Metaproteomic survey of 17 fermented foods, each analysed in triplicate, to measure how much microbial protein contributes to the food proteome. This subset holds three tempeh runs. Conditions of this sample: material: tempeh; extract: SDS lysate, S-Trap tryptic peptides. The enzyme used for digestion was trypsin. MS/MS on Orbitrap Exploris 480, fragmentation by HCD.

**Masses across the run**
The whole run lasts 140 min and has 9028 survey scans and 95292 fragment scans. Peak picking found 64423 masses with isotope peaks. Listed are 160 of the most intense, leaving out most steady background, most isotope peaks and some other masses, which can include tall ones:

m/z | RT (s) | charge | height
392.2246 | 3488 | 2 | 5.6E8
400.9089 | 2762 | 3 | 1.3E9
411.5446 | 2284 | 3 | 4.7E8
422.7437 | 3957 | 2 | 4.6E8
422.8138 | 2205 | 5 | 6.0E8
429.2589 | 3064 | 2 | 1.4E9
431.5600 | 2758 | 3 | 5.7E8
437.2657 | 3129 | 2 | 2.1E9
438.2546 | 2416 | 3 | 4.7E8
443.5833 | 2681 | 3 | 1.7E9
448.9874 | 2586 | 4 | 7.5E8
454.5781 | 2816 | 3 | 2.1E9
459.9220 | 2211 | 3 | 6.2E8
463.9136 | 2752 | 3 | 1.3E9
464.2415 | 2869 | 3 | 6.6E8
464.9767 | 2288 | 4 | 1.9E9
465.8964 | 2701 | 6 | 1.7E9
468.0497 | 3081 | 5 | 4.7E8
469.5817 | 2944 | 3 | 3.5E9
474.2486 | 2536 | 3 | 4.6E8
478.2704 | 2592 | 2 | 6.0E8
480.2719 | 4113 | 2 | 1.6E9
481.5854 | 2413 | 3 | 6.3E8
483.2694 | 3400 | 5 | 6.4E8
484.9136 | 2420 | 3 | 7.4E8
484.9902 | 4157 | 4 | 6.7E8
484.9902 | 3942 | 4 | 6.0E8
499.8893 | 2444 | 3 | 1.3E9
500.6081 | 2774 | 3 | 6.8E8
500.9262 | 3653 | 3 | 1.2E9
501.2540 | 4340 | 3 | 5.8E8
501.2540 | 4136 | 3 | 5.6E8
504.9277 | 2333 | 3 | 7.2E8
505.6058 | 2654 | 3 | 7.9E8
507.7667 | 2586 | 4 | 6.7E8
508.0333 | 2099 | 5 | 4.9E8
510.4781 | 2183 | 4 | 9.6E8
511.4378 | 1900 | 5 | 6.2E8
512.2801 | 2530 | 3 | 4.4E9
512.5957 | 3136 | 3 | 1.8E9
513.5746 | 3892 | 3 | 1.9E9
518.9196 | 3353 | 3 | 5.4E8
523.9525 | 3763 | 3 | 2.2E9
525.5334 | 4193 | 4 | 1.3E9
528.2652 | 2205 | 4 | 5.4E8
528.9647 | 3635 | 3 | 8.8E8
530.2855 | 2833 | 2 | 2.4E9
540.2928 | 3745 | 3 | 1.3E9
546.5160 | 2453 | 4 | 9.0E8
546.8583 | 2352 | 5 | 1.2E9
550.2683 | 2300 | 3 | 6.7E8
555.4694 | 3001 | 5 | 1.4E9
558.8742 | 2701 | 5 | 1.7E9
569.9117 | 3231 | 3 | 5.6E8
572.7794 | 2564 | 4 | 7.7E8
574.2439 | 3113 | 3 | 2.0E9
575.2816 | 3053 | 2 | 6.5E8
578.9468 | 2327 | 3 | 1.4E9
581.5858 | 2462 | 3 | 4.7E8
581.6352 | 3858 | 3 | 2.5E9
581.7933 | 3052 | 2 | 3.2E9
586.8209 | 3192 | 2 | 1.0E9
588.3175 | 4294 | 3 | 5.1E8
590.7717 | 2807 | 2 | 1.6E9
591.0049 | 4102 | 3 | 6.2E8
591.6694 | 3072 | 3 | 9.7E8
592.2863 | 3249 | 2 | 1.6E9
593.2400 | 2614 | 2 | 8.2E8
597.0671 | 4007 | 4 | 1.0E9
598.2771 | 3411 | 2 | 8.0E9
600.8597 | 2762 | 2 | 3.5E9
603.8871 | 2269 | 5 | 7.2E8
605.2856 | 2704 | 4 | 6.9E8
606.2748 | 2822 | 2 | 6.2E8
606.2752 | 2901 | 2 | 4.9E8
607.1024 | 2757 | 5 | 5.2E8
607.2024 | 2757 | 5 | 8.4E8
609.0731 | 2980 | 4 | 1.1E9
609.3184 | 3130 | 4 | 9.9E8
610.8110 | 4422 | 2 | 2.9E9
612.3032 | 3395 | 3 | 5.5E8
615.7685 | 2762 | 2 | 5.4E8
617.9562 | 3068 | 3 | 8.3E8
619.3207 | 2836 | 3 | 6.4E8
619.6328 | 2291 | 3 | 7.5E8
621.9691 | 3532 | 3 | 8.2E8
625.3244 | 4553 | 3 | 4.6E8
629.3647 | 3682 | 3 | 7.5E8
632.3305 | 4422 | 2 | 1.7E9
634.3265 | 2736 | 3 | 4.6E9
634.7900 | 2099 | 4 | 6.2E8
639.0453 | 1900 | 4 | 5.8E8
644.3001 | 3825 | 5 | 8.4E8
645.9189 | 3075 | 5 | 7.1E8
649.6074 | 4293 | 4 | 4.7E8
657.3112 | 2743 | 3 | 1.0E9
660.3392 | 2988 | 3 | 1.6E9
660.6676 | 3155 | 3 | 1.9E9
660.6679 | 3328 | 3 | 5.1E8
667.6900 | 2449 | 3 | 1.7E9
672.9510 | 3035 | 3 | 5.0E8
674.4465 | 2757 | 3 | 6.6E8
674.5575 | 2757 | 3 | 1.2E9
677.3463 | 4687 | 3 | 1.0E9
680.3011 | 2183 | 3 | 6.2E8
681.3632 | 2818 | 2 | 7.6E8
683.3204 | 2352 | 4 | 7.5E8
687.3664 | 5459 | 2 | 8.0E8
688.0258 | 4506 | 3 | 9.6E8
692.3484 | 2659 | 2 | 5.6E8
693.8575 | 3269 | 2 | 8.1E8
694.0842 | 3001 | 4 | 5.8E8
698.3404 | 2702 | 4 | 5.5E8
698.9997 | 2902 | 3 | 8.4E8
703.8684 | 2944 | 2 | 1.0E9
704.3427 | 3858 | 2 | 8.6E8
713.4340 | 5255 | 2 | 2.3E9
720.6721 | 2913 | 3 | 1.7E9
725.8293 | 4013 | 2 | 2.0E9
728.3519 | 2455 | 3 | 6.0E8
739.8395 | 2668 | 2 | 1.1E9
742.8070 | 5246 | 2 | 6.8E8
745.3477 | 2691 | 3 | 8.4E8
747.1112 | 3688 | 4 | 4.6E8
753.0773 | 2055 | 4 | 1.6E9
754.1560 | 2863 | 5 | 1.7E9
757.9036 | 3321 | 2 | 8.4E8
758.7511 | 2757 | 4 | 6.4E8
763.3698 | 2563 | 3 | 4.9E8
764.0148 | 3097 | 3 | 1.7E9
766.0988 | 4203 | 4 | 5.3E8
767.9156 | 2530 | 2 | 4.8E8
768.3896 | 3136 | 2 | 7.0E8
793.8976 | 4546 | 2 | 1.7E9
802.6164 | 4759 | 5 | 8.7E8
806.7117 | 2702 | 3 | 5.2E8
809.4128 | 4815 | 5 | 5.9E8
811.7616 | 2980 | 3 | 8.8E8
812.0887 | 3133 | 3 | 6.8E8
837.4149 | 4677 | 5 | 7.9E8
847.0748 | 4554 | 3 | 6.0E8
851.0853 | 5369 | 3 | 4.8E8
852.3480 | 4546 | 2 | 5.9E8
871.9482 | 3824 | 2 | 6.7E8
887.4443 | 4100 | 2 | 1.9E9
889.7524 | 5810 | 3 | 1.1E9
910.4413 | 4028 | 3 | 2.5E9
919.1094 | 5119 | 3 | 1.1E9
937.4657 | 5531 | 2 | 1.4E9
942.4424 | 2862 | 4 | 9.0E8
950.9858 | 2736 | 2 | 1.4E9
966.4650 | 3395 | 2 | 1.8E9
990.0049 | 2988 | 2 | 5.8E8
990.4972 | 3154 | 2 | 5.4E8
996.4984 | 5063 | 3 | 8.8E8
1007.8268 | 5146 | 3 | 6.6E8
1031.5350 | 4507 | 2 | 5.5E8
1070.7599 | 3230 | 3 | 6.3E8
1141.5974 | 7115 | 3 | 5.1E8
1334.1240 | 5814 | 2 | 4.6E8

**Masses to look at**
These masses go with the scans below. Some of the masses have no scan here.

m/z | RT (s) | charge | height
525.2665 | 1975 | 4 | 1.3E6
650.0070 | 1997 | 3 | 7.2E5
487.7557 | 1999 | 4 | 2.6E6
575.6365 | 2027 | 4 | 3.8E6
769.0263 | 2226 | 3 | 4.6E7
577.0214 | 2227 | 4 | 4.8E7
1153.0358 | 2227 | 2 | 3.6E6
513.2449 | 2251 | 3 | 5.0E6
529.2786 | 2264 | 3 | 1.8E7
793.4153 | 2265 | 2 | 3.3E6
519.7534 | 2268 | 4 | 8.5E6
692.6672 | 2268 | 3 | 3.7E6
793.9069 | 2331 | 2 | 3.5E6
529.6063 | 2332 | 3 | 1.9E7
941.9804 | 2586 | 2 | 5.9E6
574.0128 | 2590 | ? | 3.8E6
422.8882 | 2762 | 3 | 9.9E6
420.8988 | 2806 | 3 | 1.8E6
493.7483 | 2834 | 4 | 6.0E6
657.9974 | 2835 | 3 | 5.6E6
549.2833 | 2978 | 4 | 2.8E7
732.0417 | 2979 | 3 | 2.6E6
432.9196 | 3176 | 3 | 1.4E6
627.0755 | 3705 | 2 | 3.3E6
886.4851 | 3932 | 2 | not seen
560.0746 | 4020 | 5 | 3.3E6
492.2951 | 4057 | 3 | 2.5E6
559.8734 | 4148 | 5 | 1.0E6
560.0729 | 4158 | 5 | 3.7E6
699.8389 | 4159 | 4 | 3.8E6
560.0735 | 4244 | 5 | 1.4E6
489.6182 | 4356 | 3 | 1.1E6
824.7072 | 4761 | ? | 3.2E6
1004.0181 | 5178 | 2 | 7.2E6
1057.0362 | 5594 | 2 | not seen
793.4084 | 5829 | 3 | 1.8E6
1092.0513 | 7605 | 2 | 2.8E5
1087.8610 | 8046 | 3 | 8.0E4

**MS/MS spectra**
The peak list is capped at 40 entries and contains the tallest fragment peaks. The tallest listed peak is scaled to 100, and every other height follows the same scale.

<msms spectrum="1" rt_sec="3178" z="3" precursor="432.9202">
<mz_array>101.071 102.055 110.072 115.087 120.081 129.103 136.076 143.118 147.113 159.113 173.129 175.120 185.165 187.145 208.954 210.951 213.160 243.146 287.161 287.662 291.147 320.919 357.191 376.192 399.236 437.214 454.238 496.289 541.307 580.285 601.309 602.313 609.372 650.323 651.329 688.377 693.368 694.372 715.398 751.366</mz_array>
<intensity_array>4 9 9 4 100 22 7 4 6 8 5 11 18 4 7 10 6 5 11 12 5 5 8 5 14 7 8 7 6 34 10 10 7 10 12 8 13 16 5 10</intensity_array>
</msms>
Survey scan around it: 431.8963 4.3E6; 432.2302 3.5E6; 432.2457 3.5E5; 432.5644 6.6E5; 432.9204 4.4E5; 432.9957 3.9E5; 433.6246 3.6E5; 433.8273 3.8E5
Proposed peptide: RLEPLFSHLGK (0.99)
Assigned peaks: 102.055 (imm E), 110.072 (imm H), 120.081 (imm F), 129.103 (y1-H2O), 147.113 (y1), 159.113 (y3++), 399.236 (b3), 496.289 (b4), 541.307 (y5), 609.372 (b5), 688.377 (y6)
Probable second peptide in the scan: NKNPFLFGSNR (3+), giving 175.120 (y1), 243.146 (b2), 357.191 (b3), 376.192 (y3), 454.238 (b4), 580.285 (y5), 601.309 (b5), 693.368 (y6)

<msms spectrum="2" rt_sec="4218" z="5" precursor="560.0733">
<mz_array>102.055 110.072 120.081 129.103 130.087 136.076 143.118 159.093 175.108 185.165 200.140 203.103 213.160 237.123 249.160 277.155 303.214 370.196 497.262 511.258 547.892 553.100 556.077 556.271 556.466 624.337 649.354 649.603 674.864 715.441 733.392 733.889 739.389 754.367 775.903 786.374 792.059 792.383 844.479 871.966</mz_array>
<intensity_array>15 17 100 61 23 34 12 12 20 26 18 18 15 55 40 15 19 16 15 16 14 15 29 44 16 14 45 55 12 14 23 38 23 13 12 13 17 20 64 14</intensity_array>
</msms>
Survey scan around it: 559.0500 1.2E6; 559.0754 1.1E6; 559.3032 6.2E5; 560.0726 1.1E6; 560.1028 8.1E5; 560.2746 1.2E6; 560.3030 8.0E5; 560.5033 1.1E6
Proposed peptide: not identified

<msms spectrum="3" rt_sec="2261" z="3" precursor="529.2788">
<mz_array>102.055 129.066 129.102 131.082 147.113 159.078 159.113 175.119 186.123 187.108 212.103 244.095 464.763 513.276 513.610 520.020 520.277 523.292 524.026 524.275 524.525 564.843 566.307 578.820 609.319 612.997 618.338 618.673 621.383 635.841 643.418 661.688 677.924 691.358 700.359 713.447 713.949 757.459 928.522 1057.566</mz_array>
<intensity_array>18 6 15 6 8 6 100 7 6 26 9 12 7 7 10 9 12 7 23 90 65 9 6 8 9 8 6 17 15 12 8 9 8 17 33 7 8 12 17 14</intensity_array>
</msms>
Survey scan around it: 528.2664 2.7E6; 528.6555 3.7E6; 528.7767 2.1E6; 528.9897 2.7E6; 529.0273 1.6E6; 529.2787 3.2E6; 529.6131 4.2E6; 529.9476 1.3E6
Proposed peptide: SVENVEGNGGPGTIKK (0.99)
Assigned peaks: 102.055 (imm E), 129.102 (y1-H2O), 131.082 (GT-CO internal), 147.113 (y1), 159.078 (GT internal), 159.113 (a2), 187.108 (b2), 212.103 (GGP internal), 244.095 (EN internal), 464.763 (y10++), 520.277 (y11-H2O++), 578.820 (y12++), 635.841 (y13++), 643.418 (y6), 691.358 (y14-H2O++), 700.359 (y14++), 757.459 (y8), 928.522 (y10), 1057.566 (y11)

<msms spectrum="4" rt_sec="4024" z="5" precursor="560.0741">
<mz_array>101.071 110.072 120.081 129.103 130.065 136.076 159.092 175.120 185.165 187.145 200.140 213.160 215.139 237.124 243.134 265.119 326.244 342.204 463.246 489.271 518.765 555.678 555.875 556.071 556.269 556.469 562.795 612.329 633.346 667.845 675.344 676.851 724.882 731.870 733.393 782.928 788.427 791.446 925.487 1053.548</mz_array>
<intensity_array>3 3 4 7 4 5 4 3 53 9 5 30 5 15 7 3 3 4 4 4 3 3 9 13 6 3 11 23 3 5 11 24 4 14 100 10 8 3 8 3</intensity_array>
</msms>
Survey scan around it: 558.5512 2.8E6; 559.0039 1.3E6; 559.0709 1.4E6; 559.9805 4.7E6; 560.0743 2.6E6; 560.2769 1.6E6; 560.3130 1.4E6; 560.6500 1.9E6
Proposed peptide: TYNIFDHDPDFKNPN(deam)GWSTAVTKK (0.30) or TYNIFDHDPDFKNPNGWSTAVTKK at M+1 (0.05) or other (0.65)
Assigned peaks for the leading candidate: 110.072 (imm H), 120.081 (imm F), 129.103 (y1-H2O), 136.076 (imm Y), 159.092 (imm W), 237.124 (a2), 265.119 (b2), 489.271 (y9++), 556.469 (precursor-H2O^5)

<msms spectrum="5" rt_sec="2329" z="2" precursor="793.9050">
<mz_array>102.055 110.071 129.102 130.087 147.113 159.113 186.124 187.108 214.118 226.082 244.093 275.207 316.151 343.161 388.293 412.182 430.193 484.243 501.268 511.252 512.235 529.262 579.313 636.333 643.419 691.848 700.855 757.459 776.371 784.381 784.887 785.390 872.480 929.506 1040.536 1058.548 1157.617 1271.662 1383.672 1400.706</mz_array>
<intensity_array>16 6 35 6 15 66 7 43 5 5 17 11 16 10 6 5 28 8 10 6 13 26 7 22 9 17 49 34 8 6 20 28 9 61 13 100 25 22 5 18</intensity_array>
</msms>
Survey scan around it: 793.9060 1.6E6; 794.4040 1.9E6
Compared with scan 3, the neutral mass is about 0.98 Da heavier. Recurring here: that scan's b2, y1, y6 and y8. Moved by the same mass, divided by the ion's charge: scan 3's y10 to 929.506, y11 to 1058.548, y12++ to 579.313, y13++ to 636.333, y14++ to 700.855.
Proposed peptide: SVENVEGN(deam)GGPGTIKK (0.99)
Assigned peaks: 102.055 (imm E), 129.102 (y1-H2O), 130.087 (y1-NH3), 147.113 (y1), 159.113 (a2), 186.124 (NV-CO internal), 187.108 (b2), 214.118 (NV internal), 226.082 (EN-H2O internal), 244.093 (EN internal), 275.207 (y2), 316.151 (b3), 343.161 (VEN internal), 388.293 (y3), 412.182 (b4-H2O), 430.193 (b4), 501.268 (a5), 511.252 (b5-H2O), 512.235 (b5-NH3), 529.262 (b5), 579.313 (y12++), 636.333 (y13++), 643.419 (y6), 691.848 (y14-H2O++), 700.855 (y14++), 757.459 (y8), 785.390 (precursor-NH3++), 872.480 (y9), 929.506 (y10), 1040.536 (y11-H2O), 1058.548 (y11), 1157.617 (y12), 1271.662 (y13), 1383.672 (y14-NH3), 1400.706 (y14)

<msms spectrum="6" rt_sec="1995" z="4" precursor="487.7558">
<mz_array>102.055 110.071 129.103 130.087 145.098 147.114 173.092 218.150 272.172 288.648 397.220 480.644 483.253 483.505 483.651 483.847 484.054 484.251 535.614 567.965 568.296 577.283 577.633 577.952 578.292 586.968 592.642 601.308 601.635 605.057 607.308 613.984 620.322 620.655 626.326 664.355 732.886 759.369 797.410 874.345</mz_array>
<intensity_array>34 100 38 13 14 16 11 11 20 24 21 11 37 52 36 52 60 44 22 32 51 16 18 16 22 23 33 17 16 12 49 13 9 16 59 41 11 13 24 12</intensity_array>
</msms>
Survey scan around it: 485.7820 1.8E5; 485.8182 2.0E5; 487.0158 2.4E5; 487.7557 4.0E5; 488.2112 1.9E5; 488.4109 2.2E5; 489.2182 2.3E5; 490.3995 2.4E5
Proposed peptide: ATARTEEERVIAHEHAK (0.99)
Assigned peaks: 102.055 (imm E), 110.071 (imm H), 129.103 (y1-H2O), 130.087 (y1-NH3), 145.098 (a2), 147.114 (y1), 173.092 (b2), 218.150 (y2), 397.220 (y10+++), 483.253 (y12+++), 483.505 (precursor-NH3++++), 484.251 (y4), 577.633 (b15+++), 592.642 (y15+++), 601.308 (b16+++), 620.322 (b11-NH3++), 626.326 (y16+++), 664.355 (b12++), 732.886 (b13++), 759.369 (b7), 797.410 (b14++)

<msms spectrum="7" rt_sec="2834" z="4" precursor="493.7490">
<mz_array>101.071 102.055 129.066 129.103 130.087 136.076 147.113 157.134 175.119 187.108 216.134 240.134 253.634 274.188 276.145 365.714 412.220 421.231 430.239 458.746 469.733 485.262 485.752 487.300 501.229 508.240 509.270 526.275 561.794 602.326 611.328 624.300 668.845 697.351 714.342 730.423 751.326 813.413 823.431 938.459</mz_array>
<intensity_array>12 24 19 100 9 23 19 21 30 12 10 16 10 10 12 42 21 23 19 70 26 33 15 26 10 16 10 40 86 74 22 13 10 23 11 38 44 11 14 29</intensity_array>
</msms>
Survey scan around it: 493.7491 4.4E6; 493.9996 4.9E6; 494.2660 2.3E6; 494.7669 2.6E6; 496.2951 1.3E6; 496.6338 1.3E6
Proposed peptide: YLHHRGSSIAVNATTGC(cam)K (0.90)
Assigned peaks: 129.103 (y1-H2O), 130.087 (y1-NH3), 136.076 (imm Y), 147.113 (y1), 469.733 (b8++), 526.275 (b9++), 561.794 (b10++), 602.326 (b11-H2O++), 611.328 (b11++), 624.300 (y13-H2O++), 938.459 (b8)
Probable second peptide in the scan: SKEYAGDVALNAKDYAQK (4+), giving 216.134 (b2), 508.240 (b4), 509.270 (y4), 751.326 (b7), 823.431 (y7)

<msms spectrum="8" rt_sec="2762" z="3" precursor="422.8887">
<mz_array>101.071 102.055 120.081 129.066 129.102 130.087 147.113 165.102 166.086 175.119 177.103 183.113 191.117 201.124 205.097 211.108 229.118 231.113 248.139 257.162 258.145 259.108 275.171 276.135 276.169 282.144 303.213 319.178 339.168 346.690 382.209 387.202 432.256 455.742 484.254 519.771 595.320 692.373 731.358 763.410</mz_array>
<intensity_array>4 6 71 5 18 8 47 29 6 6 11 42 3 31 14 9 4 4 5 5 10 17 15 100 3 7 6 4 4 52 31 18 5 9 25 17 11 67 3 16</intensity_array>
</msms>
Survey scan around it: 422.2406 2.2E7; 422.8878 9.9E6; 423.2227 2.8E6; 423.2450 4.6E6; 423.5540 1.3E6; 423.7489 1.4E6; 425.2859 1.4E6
Proposed peptide: EVAGFAPYEKR (0.99)
Assigned peaks: 101.071 (AG-CO internal), 102.055 (a1), 120.081 (imm F), 129.066 (AG internal), 175.119 (y1), 177.103 (GF-CO internal), 201.124 (a2), 205.097 (GF internal), 211.108 (b2-H2O), 229.118 (b2), 258.145 (EK internal), 276.135 (AGF internal), 282.144 (b3-H2O), 303.213 (y2), 339.168 (b4-H2O), 346.690 (y5++), 382.209 (y6++), 432.256 (y3), 455.742 (y7++), 484.254 (y8++), 519.771 (y9++), 595.320 (y4), 692.373 (y5), 763.410 (y6)

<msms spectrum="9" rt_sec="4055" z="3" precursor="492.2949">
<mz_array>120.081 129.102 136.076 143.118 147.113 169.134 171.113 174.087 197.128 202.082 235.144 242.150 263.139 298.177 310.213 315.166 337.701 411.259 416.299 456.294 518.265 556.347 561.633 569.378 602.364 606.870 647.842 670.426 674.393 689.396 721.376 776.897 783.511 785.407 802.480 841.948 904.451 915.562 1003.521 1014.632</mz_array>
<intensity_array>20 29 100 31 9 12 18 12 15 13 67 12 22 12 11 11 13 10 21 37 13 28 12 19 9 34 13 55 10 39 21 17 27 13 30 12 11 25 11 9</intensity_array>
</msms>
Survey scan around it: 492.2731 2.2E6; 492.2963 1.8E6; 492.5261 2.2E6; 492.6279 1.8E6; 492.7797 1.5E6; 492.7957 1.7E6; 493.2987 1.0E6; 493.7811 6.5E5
Proposed peptide: YVTPVLLSADIRK (0.99)
Assigned peaks: 129.102 (y1-H2O), 136.076 (imm Y), 147.113 (y1), 169.134 (PV-CO internal), 197.128 (PV internal), 235.144 (a2), 263.139 (b2), 298.177 (VTP internal), 310.213 (PVL internal), 411.259 (TPVL internal), 416.299 (y3), 556.347 (y10++), 602.364 (y5), 606.870 (y11++), 689.396 (y6), 802.480 (y7), 915.562 (y8), 1014.632 (y9)

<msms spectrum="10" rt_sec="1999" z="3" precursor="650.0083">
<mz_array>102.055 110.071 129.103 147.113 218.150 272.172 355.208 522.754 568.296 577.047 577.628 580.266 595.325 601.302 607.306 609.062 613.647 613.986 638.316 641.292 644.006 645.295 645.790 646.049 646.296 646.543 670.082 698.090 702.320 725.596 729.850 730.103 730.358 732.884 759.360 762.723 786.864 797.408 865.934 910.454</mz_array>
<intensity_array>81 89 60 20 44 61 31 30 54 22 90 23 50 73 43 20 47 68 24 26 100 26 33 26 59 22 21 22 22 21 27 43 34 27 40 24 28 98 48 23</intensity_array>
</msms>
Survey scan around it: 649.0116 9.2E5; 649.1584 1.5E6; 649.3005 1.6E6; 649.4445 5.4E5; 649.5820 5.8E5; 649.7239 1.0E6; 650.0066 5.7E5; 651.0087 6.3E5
The same neutral mass as scan 6, in a different charge state and at about the same time. Recurring here: that scan's b7, b13++, b14++, y1 and y2.
Proposed peptide: ATARTEEERVIAHEHAK (0.90)
Assigned peaks: 102.055 (imm E), 110.071 (imm H), 129.103 (y1-H2O), 147.113 (y1), 218.150 (y2), 355.208 (y3), 522.754 (b9++), 595.325 (y10++), 644.006 (precursor-H2O+++), 732.884 (b13++), 759.360 (b7), 797.408 (b14++), 865.934 (b15++)

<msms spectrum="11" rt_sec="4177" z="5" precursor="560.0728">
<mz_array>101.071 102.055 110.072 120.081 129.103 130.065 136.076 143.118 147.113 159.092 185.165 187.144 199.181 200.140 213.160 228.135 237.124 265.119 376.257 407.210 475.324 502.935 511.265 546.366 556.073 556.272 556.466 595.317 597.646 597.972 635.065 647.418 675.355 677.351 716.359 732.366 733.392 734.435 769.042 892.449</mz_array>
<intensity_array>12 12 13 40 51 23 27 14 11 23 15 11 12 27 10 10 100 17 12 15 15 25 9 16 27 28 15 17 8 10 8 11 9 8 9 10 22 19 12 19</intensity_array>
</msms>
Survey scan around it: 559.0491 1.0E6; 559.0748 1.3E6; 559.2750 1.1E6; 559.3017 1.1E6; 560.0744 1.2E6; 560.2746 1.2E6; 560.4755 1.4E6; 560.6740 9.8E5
Proposed peptide: TYNIFDHDPDFKNPN(deam)GWSTAVTKK (0.80) or other (0.20)
Assigned peaks: 110.072 (imm H), 120.081 (imm F), 129.103 (y1-H2O), 136.076 (imm Y), 147.113 (y1), 159.092 (imm W), 200.140 (NI-CO internal), 228.135 (NI internal), 237.124 (a2), 265.119 (b2), 376.257 (y3), 475.324 (y4), 546.366 (y5), 556.466 (precursor-H2O^5), 595.317 (y11++), 597.646 (y16+++), 647.418 (y6), 734.435 (y7), 769.042 (y20+++)

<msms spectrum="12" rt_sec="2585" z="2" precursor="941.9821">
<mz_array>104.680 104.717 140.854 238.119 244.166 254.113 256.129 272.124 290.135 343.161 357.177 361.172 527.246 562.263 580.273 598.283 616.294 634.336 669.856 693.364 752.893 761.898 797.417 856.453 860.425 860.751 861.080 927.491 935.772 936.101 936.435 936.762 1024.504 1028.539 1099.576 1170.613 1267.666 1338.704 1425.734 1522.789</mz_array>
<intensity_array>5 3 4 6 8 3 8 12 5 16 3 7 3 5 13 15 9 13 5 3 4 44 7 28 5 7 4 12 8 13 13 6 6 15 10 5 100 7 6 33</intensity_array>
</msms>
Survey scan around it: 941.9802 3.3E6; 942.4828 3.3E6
Proposed peptide: TSTAPSAPAATAPQSTQAPK (0.99)
Assigned peaks: 238.119 (APS-H2O internal), 244.166 (y2), 256.129 (APS internal), 272.124 (b3-H2O), 290.135 (b3), 343.161 (b4-H2O), 357.177 (STAP internal), 361.172 (b4), 527.246 (b6-H2O), 598.283 (b7-H2O), 616.294 (b7), 634.336 (y13++), 669.856 (y14++), 752.893 (y16-H2O++), 761.898 (y16++), 797.417 (y17++), 856.453 (y8), 927.491 (y9), 1028.539 (y10), 1099.576 (y11), 1170.613 (y12), 1267.666 (y13), 1338.704 (y14), 1425.734 (y15), 1522.789 (y16)

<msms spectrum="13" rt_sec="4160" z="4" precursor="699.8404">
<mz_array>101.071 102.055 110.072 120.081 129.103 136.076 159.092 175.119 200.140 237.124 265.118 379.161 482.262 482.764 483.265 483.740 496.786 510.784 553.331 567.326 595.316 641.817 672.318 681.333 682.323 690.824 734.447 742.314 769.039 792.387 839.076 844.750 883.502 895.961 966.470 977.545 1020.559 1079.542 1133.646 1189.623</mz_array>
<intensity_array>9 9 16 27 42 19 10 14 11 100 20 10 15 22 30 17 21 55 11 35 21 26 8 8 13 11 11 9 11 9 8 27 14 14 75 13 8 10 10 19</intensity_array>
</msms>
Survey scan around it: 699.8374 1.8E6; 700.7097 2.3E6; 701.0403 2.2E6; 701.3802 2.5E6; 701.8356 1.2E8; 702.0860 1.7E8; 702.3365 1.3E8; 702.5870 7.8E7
Proposed peptide: TYNIFDHDPDFKNPN(deam)GWSTAVTKK (0.90)
Assigned peaks: 110.072 (imm H), 120.081 (imm F), 129.103 (y1-H2O), 136.076 (imm Y), 159.092 (imm W), 237.124 (a2), 265.118 (b2), 379.161 (b3), 595.316 (y11++), 734.447 (y7), 769.039 (y20+++), 844.750 (y22+++), 895.961 (y16++), 977.545 (y9), 1189.623 (y11)

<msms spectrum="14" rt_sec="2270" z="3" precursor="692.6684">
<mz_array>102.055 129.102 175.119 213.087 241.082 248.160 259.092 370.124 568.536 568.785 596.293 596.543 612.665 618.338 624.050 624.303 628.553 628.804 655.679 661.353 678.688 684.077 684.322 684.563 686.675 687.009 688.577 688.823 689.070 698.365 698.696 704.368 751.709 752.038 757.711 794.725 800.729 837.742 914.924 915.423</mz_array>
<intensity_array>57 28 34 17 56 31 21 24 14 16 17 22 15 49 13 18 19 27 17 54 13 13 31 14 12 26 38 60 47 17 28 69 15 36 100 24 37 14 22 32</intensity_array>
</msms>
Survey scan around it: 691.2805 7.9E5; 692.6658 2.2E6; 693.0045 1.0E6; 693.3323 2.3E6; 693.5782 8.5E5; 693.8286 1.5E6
Proposed peptide: DRAESAAEKTKEYAYDTK (0.60) or other (0.40)
Assigned peaks: 102.055 (imm E), 129.102 (y1-H2O), 248.160 (y2), 686.675 (precursor-H2O+++), 687.009 (precursor-H2O+++ 13C), 914.924 (b16++), 915.423 (b16++ 13C)

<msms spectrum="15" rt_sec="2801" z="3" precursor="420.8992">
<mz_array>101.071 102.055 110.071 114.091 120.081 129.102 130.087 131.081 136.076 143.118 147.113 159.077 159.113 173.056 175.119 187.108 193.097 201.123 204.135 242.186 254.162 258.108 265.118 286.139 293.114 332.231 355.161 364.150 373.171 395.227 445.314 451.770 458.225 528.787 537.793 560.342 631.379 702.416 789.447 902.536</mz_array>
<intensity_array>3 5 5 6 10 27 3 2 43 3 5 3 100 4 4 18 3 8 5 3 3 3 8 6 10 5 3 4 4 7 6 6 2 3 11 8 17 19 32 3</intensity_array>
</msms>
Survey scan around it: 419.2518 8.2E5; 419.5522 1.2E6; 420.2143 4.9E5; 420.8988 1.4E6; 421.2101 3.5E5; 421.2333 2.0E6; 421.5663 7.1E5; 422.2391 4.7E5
Proposed peptide: SVGDLSAADLKGK (0.99)
Assigned peaks: 129.102 (y1-H2O), 130.087 (y1-NH3), 131.081 (SA-CO internal), 147.113 (y1), 159.077 (SA internal), 159.113 (a2), 173.056 (GD internal), 187.108 (b2), 201.123 (LS internal), 204.135 (y2), 242.186 (LK internal), 258.108 (AAD internal), 286.139 (GDL internal), 332.231 (y3), 373.171 (GDLS internal), 395.227 (y8++), 445.314 (y4), 451.770 (y9++), 528.787 (y11-H2O++), 537.793 (y11++), 560.342 (y5), 631.379 (y6), 702.416 (y7), 789.447 (y8), 902.536 (y9)

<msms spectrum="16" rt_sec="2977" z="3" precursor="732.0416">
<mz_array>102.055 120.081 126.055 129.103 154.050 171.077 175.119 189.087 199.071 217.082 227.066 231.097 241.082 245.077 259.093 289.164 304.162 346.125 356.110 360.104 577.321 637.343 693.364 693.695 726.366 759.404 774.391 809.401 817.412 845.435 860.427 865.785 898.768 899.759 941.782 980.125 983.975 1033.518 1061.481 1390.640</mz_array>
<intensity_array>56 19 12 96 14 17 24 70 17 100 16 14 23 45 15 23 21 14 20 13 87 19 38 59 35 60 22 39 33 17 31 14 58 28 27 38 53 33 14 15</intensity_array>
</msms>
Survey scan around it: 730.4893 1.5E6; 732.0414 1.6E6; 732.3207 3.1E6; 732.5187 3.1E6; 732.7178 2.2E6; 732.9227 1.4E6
Proposed peptide: KVNLERPMYLEEDPHAPR (0.60) or other (0.40)
Assigned peaks: 102.055 (imm E), 175.119 (y1), 289.164 (y5++), 577.321 (y5), 726.366 (precursor-NH3+++), 809.401 (b13++), 983.975 (y16++), 1033.518 (y17++)

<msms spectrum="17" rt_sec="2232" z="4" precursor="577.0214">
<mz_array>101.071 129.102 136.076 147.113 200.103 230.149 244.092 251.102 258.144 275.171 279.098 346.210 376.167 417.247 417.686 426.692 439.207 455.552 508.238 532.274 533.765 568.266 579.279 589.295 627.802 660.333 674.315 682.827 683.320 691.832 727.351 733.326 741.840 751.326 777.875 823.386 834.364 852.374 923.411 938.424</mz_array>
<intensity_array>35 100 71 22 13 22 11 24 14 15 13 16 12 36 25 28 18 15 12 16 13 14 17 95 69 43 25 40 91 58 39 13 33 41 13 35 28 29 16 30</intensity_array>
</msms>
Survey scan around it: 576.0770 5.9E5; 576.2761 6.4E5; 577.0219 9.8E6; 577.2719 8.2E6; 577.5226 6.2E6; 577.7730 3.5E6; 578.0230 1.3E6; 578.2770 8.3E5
Proposed peptide: TKDYAGDTAQTSKDYAGDAAQK (0.99)
Assigned peaks: 101.071 (imm Q), 129.102 (y1-H2O), 136.076 (imm Y), 147.113 (y1), 200.103 (AQ internal), 230.149 (b2), 244.092 (AGD internal), 251.102 (DY-CO internal), 258.144 (y2-NH3), 275.171 (y2), 279.098 (DY internal), 346.210 (y3), 376.167 (b7++), 417.247 (y4), 417.686 (b8-H2O++), 426.692 (b8++), 508.238 (b4), 532.274 (y5), 533.765 (y10++), 579.279 (b5), 589.295 (y6), 627.802 (y12++), 660.333 (y7), 682.827 (y13-H2O++), 683.320 (y13-NH3++), 691.832 (y13++), 727.351 (y14++), 741.840 (b14++), 751.326 (b7), 777.875 (y15++), 834.364 (b8-H2O), 852.374 (b8), 923.411 (b9), 938.424 (y9)

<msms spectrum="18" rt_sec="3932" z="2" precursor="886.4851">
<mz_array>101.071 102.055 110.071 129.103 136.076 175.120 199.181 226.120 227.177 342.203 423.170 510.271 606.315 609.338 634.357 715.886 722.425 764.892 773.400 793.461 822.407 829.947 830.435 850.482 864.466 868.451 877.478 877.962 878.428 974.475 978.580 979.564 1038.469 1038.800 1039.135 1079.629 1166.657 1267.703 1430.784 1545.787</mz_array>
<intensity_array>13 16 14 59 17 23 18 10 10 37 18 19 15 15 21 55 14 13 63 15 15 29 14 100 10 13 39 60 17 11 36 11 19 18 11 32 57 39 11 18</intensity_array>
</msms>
Proposed peptide: LLDYTSTKGAIVAYTR (0.99)
Assigned peaks: 136.076 (imm Y), 175.120 (y1), 199.181 (a2), 227.177 (b2), 342.203 (b3), 510.271 (y4), 606.315 (b5), 609.338 (y5), 634.357 (y12++), 715.886 (y13++), 722.425 (y6), 764.892 (y14-NH3++), 773.400 (y14++), 793.461 (y7), 829.947 (y15++), 850.482 (y8), 877.478 (precursor-H2O++), 877.962 (precursor-NH3++), 978.580 (y9), 1079.629 (y10), 1166.657 (y11), 1267.703 (y12), 1430.784 (y13), 1545.787 (y14)

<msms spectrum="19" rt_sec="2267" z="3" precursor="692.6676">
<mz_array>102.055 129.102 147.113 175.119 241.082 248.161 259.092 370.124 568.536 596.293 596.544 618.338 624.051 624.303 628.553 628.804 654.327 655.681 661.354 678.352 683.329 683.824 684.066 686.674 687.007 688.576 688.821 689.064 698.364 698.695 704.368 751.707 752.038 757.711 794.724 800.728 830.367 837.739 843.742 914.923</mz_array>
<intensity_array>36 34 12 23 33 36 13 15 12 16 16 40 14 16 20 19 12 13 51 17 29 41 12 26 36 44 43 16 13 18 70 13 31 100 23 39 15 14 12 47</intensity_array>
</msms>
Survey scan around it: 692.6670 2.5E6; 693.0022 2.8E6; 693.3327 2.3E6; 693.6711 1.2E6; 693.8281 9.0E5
Proposed peptide: DRAESAAEKTKEYAYDTK (0.60) or other (0.40)
Assigned peaks: 102.055 (imm E), 129.102 (y1-H2O), 147.113 (y1), 248.161 (y2), 654.327 (y17+++), 686.674 (precursor-H2O+++), 687.007 (precursor-H2O+++ 13C), 830.367 (b8), 914.923 (b16++)

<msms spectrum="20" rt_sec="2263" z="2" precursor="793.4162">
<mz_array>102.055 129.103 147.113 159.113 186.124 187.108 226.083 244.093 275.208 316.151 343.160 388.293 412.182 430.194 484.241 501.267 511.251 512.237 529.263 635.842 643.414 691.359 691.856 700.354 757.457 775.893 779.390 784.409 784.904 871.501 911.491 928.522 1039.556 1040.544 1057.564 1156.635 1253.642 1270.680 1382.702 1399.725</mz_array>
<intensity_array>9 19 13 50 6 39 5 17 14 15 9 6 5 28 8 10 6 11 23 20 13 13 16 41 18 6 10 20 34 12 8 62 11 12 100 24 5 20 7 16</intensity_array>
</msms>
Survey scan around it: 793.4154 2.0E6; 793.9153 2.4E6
The same neutral mass as scan 3, at another charge and at about the same time. Recurring here: scan 3's b2, y1, y6, y8, y10, y11 and y13++.
Proposed peptide: SVENVEGNGGPGTIKK (0.99)
Assigned peaks: 102.055 (imm E), 129.103 (y1-H2O), 147.113 (y1), 159.113 (a2), 187.108 (b2), 226.083 (EN-H2O internal), 244.093 (EN internal), 275.208 (y2), 316.151 (b3), 343.160 (VEN internal), 388.293 (y3), 412.182 (b4-H2O), 430.194 (b4), 501.267 (a5), 511.251 (b5-H2O), 512.237 (b5-NH3), 529.263 (b5), 635.842 (y13++), 643.414 (y6), 691.359 (y14-H2O++), 691.856 (y14-NH3++), 757.457 (y8), 784.409 (precursor-H2O++), 784.904 (precursor-NH3++), 871.501 (y9), 911.491 (y10-NH3), 928.522 (y10), 1039.556 (y11-H2O), 1040.544 (y11-NH3), 1057.564 (y11), 1156.635 (y12), 1253.642 (y13-NH3), 1270.680 (y13), 1382.702 (y14-NH3), 1399.725 (y14)

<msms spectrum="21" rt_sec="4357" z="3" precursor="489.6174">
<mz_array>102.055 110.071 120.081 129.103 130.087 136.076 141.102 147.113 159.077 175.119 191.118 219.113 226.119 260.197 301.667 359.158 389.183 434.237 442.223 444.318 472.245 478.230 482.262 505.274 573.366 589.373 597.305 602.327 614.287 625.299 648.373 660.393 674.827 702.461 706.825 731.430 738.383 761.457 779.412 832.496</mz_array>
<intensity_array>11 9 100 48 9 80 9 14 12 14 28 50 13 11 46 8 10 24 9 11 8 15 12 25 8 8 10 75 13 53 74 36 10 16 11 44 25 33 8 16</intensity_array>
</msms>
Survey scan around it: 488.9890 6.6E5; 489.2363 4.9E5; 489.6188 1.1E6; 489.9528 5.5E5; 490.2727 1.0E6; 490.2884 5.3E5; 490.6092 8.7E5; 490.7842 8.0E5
Proposed peptide: IKLSFLYPATTGR (0.99)
Assigned peaks: 120.081 (imm F), 136.076 (imm Y), 175.119 (y1), 301.667 (y6++), 434.237 (y4), 505.274 (y5), 589.373 (b5), 602.327 (y6), 702.461 (b6)

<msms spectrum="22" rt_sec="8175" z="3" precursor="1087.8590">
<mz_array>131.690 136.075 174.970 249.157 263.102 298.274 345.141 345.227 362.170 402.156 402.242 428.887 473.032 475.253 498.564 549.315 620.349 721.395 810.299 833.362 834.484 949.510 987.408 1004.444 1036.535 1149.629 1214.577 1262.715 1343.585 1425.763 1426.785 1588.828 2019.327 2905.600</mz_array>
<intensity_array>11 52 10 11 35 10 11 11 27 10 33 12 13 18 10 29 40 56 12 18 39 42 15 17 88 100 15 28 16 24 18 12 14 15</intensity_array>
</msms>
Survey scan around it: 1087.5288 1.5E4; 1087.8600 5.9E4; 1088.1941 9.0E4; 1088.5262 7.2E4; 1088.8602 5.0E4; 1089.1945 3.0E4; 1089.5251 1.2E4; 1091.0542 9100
Proposed peptide: unidentified

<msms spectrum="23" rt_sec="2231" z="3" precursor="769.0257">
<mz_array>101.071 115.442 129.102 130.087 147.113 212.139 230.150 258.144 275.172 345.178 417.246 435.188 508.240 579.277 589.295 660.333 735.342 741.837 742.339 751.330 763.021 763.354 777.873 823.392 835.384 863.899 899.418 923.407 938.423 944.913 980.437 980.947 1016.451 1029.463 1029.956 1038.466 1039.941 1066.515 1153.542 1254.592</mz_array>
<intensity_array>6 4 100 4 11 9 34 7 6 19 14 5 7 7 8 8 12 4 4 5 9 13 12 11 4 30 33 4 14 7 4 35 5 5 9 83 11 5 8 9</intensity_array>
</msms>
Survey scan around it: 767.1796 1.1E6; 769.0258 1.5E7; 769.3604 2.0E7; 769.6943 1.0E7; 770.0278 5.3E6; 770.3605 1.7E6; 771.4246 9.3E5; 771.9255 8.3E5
Same neutral mass as scan 17, at another charge and at about the same time. Recurring here: that scan's b14++, y1, y2, y4, y6, y7, y9 and y15++.
Proposed peptide: TKDYAGDTAQTSKDYAGDAAQK (0.99)
Assigned peaks: 101.071 (imm Q), 129.102 (y1-H2O), 130.087 (y1-NH3), 147.113 (y1), 212.139 (b2-H2O), 230.150 (b2), 258.144 (y2-NH3), 275.172 (y2), 345.178 (b3), 417.246 (y4), 508.240 (b4), 579.277 (b5), 589.295 (y6), 660.333 (y7), 735.342 (y21+++), 741.837 (b14++), 742.339 (b14++ 13C), 751.330 (b7), 763.021 (precursor-H2O+++), 763.354 (precursor-NH3+++), 777.873 (y15++), 823.392 (y8), 835.384 (y16++), 863.899 (y17++), 899.418 (y18++), 923.407 (b9), 938.423 (y9), 944.913 (b18++), 980.437 (b19++), 980.947 (y19++), 1029.463 (y20-H2O++), 1029.956 (y20-NH3++), 1038.466 (y20++), 1066.515 (y10), 1153.542 (y11), 1254.592 (y12)

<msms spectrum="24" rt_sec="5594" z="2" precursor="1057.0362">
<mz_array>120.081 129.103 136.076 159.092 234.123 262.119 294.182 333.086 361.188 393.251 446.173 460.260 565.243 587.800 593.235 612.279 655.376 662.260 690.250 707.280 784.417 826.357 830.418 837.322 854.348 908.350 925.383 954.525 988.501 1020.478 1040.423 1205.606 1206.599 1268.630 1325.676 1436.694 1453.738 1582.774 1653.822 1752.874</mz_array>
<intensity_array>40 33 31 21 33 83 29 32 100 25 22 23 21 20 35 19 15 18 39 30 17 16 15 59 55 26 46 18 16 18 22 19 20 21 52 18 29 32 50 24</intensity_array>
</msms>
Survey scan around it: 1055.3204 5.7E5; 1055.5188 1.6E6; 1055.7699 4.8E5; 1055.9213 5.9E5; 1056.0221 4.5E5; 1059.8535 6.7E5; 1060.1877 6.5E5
Proposed peptide: NFVVAEQGGEQGLEYVVFK (0.99)
Assigned peaks: 120.081 (imm F), 129.103 (y1-H2O), 136.076 (imm Y), 234.123 (a2), 262.119 (b2), 294.182 (y2), 361.188 (b3), 393.251 (y3), 460.260 (b4), 655.376 (y5), 784.417 (y6), 954.525 (y8), 1268.630 (y11), 1325.676 (y12), 1436.694 (y13-NH3), 1453.738 (y13), 1582.774 (y14), 1653.822 (y15), 1752.874 (y16)

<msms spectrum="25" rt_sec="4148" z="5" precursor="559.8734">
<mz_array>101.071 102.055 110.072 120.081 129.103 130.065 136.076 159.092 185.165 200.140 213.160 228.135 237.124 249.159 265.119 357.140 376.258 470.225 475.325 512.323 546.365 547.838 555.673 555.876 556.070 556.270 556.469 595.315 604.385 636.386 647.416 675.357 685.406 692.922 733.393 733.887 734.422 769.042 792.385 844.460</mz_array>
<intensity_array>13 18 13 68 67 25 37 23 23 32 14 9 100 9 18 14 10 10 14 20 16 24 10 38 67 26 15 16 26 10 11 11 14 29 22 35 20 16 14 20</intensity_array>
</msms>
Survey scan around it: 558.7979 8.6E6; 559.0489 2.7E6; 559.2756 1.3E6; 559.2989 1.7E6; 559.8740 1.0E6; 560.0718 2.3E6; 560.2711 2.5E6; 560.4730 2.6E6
Proposed peptide: TYNIFDHDPDFKNPNGWSTAVTKK (0.60) or other (0.40)
Assigned peaks: 110.072 (imm H), 120.081 (imm F), 129.103 (y1-H2O), 136.076 (imm Y), 159.092 (imm W), 237.124 (a2), 265.119 (b2), 376.258 (y3), 475.325 (y4), 546.365 (y5), 556.270 (precursor-H2O^5), 556.469 (precursor-NH3^5), 647.416 (y6)

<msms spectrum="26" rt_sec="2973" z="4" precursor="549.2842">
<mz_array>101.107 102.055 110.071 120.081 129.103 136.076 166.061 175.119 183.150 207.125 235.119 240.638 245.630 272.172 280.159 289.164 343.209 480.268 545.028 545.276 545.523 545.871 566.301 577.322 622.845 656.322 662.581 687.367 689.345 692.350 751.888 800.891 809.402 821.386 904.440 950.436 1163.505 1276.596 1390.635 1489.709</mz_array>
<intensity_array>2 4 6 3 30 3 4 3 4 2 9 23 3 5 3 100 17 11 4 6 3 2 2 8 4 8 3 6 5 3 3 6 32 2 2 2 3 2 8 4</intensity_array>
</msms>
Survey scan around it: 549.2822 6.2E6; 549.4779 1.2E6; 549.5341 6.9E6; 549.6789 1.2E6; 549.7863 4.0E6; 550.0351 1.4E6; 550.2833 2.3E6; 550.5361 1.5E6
Proposed peptide: KVNLERPMYLEEDPHAPR (0.99)
Assigned peaks: 101.107 (a1), 102.055 (imm E), 110.071 (imm H), 136.076 (imm Y), 175.119 (y1), 207.125 (PH-CO internal), 235.119 (PH internal), 240.638 (y4++), 272.172 (y2), 289.164 (y5++), 343.209 (y3), 480.268 (y4), 545.028 (precursor-NH3++++), 545.276 (precursor-NH3++++ 13C), 545.523 (precursor-NH3++++ 13C2), 566.301 (b9++), 577.322 (y5), 622.845 (b10++), 656.322 (y16+++), 687.367 (b11++), 689.345 (y17+++), 692.350 (y6), 751.888 (b12++), 800.891 (b13-NH3++), 809.402 (b13++), 821.386 (y7), 950.436 (y8)

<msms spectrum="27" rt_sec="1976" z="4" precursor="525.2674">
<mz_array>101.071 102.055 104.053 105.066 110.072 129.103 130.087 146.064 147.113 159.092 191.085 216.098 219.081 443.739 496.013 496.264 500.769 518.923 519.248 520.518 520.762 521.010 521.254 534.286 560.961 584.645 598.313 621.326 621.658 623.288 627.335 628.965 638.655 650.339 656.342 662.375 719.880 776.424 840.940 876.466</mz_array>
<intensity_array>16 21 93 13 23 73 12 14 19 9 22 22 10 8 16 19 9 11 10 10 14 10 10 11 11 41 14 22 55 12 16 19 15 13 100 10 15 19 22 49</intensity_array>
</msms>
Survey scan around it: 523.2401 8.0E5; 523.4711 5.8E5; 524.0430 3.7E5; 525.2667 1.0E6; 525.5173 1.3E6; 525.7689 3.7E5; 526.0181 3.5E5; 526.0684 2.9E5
Proposed peptide: MSQAELDKQAARQHNTAAK (0.99)
Assigned peaks: 101.071 (imm Q), 102.055 (imm E), 104.053 (imm M), 110.072 (imm H), 129.103 (y1-H2O), 130.087 (y1-NH3), 147.113 (y1), 191.085 (a2), 216.098 (SQ internal), 219.081 (b2), 520.762 (precursor-H2O++++), 521.010 (precursor-NH3++++), 534.286 (y10++), 560.961 (y15+++), 584.645 (y16+++), 598.313 (y11++), 627.335 (y17+++), 656.342 (y18+++), 662.375 (y12++), 719.880 (y13++), 776.424 (y14++), 840.940 (y15++), 876.466 (y16++)

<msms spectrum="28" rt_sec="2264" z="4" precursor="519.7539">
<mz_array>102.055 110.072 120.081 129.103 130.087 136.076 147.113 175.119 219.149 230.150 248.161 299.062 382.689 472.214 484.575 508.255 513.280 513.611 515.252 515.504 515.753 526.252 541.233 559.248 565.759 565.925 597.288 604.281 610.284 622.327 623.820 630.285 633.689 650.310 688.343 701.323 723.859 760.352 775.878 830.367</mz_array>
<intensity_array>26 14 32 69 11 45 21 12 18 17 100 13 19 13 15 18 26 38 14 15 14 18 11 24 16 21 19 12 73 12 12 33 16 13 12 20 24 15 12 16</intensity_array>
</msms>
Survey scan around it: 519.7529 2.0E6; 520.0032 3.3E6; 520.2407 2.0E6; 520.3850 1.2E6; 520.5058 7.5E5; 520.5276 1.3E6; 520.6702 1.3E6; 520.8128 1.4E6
Proposed peptide: DRAESAAEKTKEYAYDTK (0.99)
Assigned peaks: 102.055 (imm E), 129.103 (y1-H2O), 130.087 (y1-NH3), 136.076 (imm Y), 147.113 (y1), 230.150 (y2-H2O), 248.161 (y2), 472.214 (b4), 515.252 (precursor-H2O++++), 515.504 (precursor-H2O++++ 13C), 515.753 (precursor-H2O++++ 13C2), 526.252 (y4), 541.233 (b5-H2O), 559.248 (b5), 597.288 (y5), 610.284 (b16+++), 623.820 (y10++), 630.285 (b6), 650.310 (b12-NH3++), 688.343 (y11++), 701.323 (b7), 723.859 (y12++), 760.352 (y6), 775.878 (b14++), 830.367 (b8)

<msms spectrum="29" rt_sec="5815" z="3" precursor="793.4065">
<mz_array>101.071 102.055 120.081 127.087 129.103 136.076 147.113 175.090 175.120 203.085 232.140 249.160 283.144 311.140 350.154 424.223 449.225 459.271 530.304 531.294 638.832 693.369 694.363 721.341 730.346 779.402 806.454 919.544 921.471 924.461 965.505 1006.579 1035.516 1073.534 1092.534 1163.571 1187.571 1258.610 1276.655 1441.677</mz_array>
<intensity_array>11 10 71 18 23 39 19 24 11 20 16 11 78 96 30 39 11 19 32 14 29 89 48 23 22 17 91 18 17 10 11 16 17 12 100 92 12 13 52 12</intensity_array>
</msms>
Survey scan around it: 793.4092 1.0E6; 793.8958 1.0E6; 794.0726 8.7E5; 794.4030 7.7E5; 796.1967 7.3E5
Proposed peptide: AMFVPHYNLNANSIIYALNGR (0.99)
Assigned peaks: 120.081 (imm F), 136.076 (imm Y), 175.090 (a2), 175.120 (y1), 203.085 (b2), 232.140 (y2), 350.154 (b3), 449.225 (b4), 459.271 (y4), 530.304 (y5), 693.369 (y6), 721.341 (b13-H2O++), 730.346 (b13++), 806.454 (y7), 919.544 (y8), 965.505 (y17++), 1006.579 (y9), 1073.534 (b9), 1187.571 (b10), 1258.610 (b11), 1441.677 (b13-H2O)

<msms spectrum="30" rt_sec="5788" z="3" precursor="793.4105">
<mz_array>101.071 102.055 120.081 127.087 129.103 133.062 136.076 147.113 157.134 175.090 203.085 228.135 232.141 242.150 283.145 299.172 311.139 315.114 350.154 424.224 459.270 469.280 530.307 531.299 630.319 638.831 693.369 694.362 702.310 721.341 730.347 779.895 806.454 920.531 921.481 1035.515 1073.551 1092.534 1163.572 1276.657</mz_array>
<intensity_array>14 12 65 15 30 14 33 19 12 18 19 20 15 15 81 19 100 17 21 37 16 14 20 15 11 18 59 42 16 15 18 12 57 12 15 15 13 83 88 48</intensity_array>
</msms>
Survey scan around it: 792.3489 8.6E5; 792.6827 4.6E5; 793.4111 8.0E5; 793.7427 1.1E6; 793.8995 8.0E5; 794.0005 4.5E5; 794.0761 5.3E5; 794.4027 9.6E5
The same precursor as scan 29 and at about the same time. Shared peaks include scan 29's b2, b3, b13++, y2, y4, y5, y6 and y7.
Proposed peptide: AMFVPHYNLNANSIIYALNGR (0.90)
Assigned peaks: 120.081 (imm F), 136.076 (imm Y), 175.090 (a2), 203.085 (b2), 232.141 (y2), 299.172 (LNA internal), 350.154 (b3), 459.270 (y4), 530.307 (y5), 693.369 (y6), 721.341 (b13-H2O++), 730.347 (b13++), 806.454 (y7)

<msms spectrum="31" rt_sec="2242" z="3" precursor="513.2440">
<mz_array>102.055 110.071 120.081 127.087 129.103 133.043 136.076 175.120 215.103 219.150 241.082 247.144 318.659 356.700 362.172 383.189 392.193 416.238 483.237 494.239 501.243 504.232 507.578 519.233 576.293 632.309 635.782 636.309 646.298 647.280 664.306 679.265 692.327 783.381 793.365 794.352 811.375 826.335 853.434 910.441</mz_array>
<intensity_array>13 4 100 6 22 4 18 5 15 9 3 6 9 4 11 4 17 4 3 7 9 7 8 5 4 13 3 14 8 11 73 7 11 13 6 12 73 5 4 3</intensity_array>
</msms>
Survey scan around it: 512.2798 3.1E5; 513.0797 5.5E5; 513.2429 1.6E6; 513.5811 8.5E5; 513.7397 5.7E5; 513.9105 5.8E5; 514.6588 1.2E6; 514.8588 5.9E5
Proposed peptide: GPLRKC(cam)FC(cam)SRPC(cam) (0.90)
Assigned peaks: 120.081 (imm F), 127.087 (a2), 133.043 (imm C(cam)), 356.700 (b6++), 494.239 (y11+++), 501.243 (b8-H2O++), 519.233 (y4), 635.782 (y9++), 679.265 (y5), 692.327 (y10++), 826.335 (y6)

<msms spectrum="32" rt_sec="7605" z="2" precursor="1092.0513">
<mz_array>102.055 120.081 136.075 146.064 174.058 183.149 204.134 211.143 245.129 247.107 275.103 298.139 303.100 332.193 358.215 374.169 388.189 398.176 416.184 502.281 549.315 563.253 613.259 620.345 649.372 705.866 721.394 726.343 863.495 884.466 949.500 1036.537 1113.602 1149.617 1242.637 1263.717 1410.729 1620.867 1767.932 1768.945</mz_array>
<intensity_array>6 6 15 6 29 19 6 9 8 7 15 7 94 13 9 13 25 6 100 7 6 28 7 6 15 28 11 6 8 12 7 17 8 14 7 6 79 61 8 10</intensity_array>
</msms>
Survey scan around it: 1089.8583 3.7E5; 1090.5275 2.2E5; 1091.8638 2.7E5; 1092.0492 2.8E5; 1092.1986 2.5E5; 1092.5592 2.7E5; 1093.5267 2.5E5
Proposed peptide: (ac)-MEIFPIPAESYTLGFIGAGK (0.90)
Assigned peaks: 102.055 (imm E), 120.081 (imm F), 136.075 (imm Y), 146.064 (a1), 174.058 (b1), 183.149 (PI-CO internal), 204.134 (y2), 211.143 (PI internal), 245.129 (FP internal), 275.103 (a2), 298.139 (PAE internal), 303.100 (b2), 332.193 (y4), 358.215 (IFP internal), 388.189 (a3), 398.176 (b3-H2O), 416.184 (b3), 563.253 (b4), 649.372 (y7), 705.866 (y14++), 863.495 (y9), 884.466 (y17++), 1113.602 (y11), 1242.637 (y12), 1410.729 (y14), 1620.867 (y16), 1767.932 (y17), 1768.945 (y17 13C)

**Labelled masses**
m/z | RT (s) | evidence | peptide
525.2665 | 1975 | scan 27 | MSQAELDKQAARQHNTAAK
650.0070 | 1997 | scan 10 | ATARTEEERVIAHEHAK
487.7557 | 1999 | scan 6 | ATARTEEERVIAHEHAK
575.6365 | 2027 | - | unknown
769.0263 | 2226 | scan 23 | TKDYAGDTAQTSKDYAGDAAQK
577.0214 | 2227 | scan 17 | TKDYAGDTAQTSKDYAGDAAQK
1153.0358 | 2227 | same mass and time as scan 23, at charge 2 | TKDYAGDTAQTSKDYAGDAAQK
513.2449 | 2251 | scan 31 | GPLRKC(cam)FC(cam)SRPC(cam)
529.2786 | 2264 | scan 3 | SVENVEGNGGPGTIKK
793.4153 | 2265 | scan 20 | SVENVEGNGGPGTIKK
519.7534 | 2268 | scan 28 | DRAESAAEKTKEYAYDTK
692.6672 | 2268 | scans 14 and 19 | DRAESAAEKTKEYAYDTK (uncertain)
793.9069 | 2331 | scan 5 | SVENVEGN(deam)GGPGTIKK
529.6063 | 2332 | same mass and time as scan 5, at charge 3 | SVENVEGN(deam)GGPGTIKK
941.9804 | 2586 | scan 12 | TSTAPSAPAATAPQSTQAPK
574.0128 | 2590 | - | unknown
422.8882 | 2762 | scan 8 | EVAGFAPYEKR
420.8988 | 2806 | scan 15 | SVGDLSAADLKGK
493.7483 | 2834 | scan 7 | YLHHRGSSIAVNATTGC(cam)K
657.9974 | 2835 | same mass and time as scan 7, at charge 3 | YLHHRGSSIAVNATTGC(cam)K
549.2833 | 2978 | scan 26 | KVNLERPMYLEEDPHAPR
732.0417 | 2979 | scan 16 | KVNLERPMYLEEDPHAPR (uncertain)
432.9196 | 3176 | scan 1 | RLEPLFSHLGK
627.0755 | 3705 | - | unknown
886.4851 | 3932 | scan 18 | LLDYTSTKGAIVAYTR
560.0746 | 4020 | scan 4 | TYNIFDHDPDFKNPN(deam)GWSTAVTKK (only a guess)
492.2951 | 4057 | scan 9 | YVTPVLLSADIRK
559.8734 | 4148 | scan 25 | TYNIFDHDPDFKNPNGWSTAVTKK (uncertain)
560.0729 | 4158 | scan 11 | TYNIFDHDPDFKNPN(deam)GWSTAVTKK (uncertain)
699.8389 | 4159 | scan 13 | TYNIFDHDPDFKNPN(deam)GWSTAVTKK
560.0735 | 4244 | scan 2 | unknown
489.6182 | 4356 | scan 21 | IKLSFLYPATTGR
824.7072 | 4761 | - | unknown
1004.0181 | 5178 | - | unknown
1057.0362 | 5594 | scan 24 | NFVVAEQGGEQGLEYVVFK
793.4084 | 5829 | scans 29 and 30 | AMFVPHYNLNANSIIYALNGR
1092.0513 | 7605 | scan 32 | (ac)-MEIFPIPAESYTLGFIGAGK
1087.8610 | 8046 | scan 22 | unknown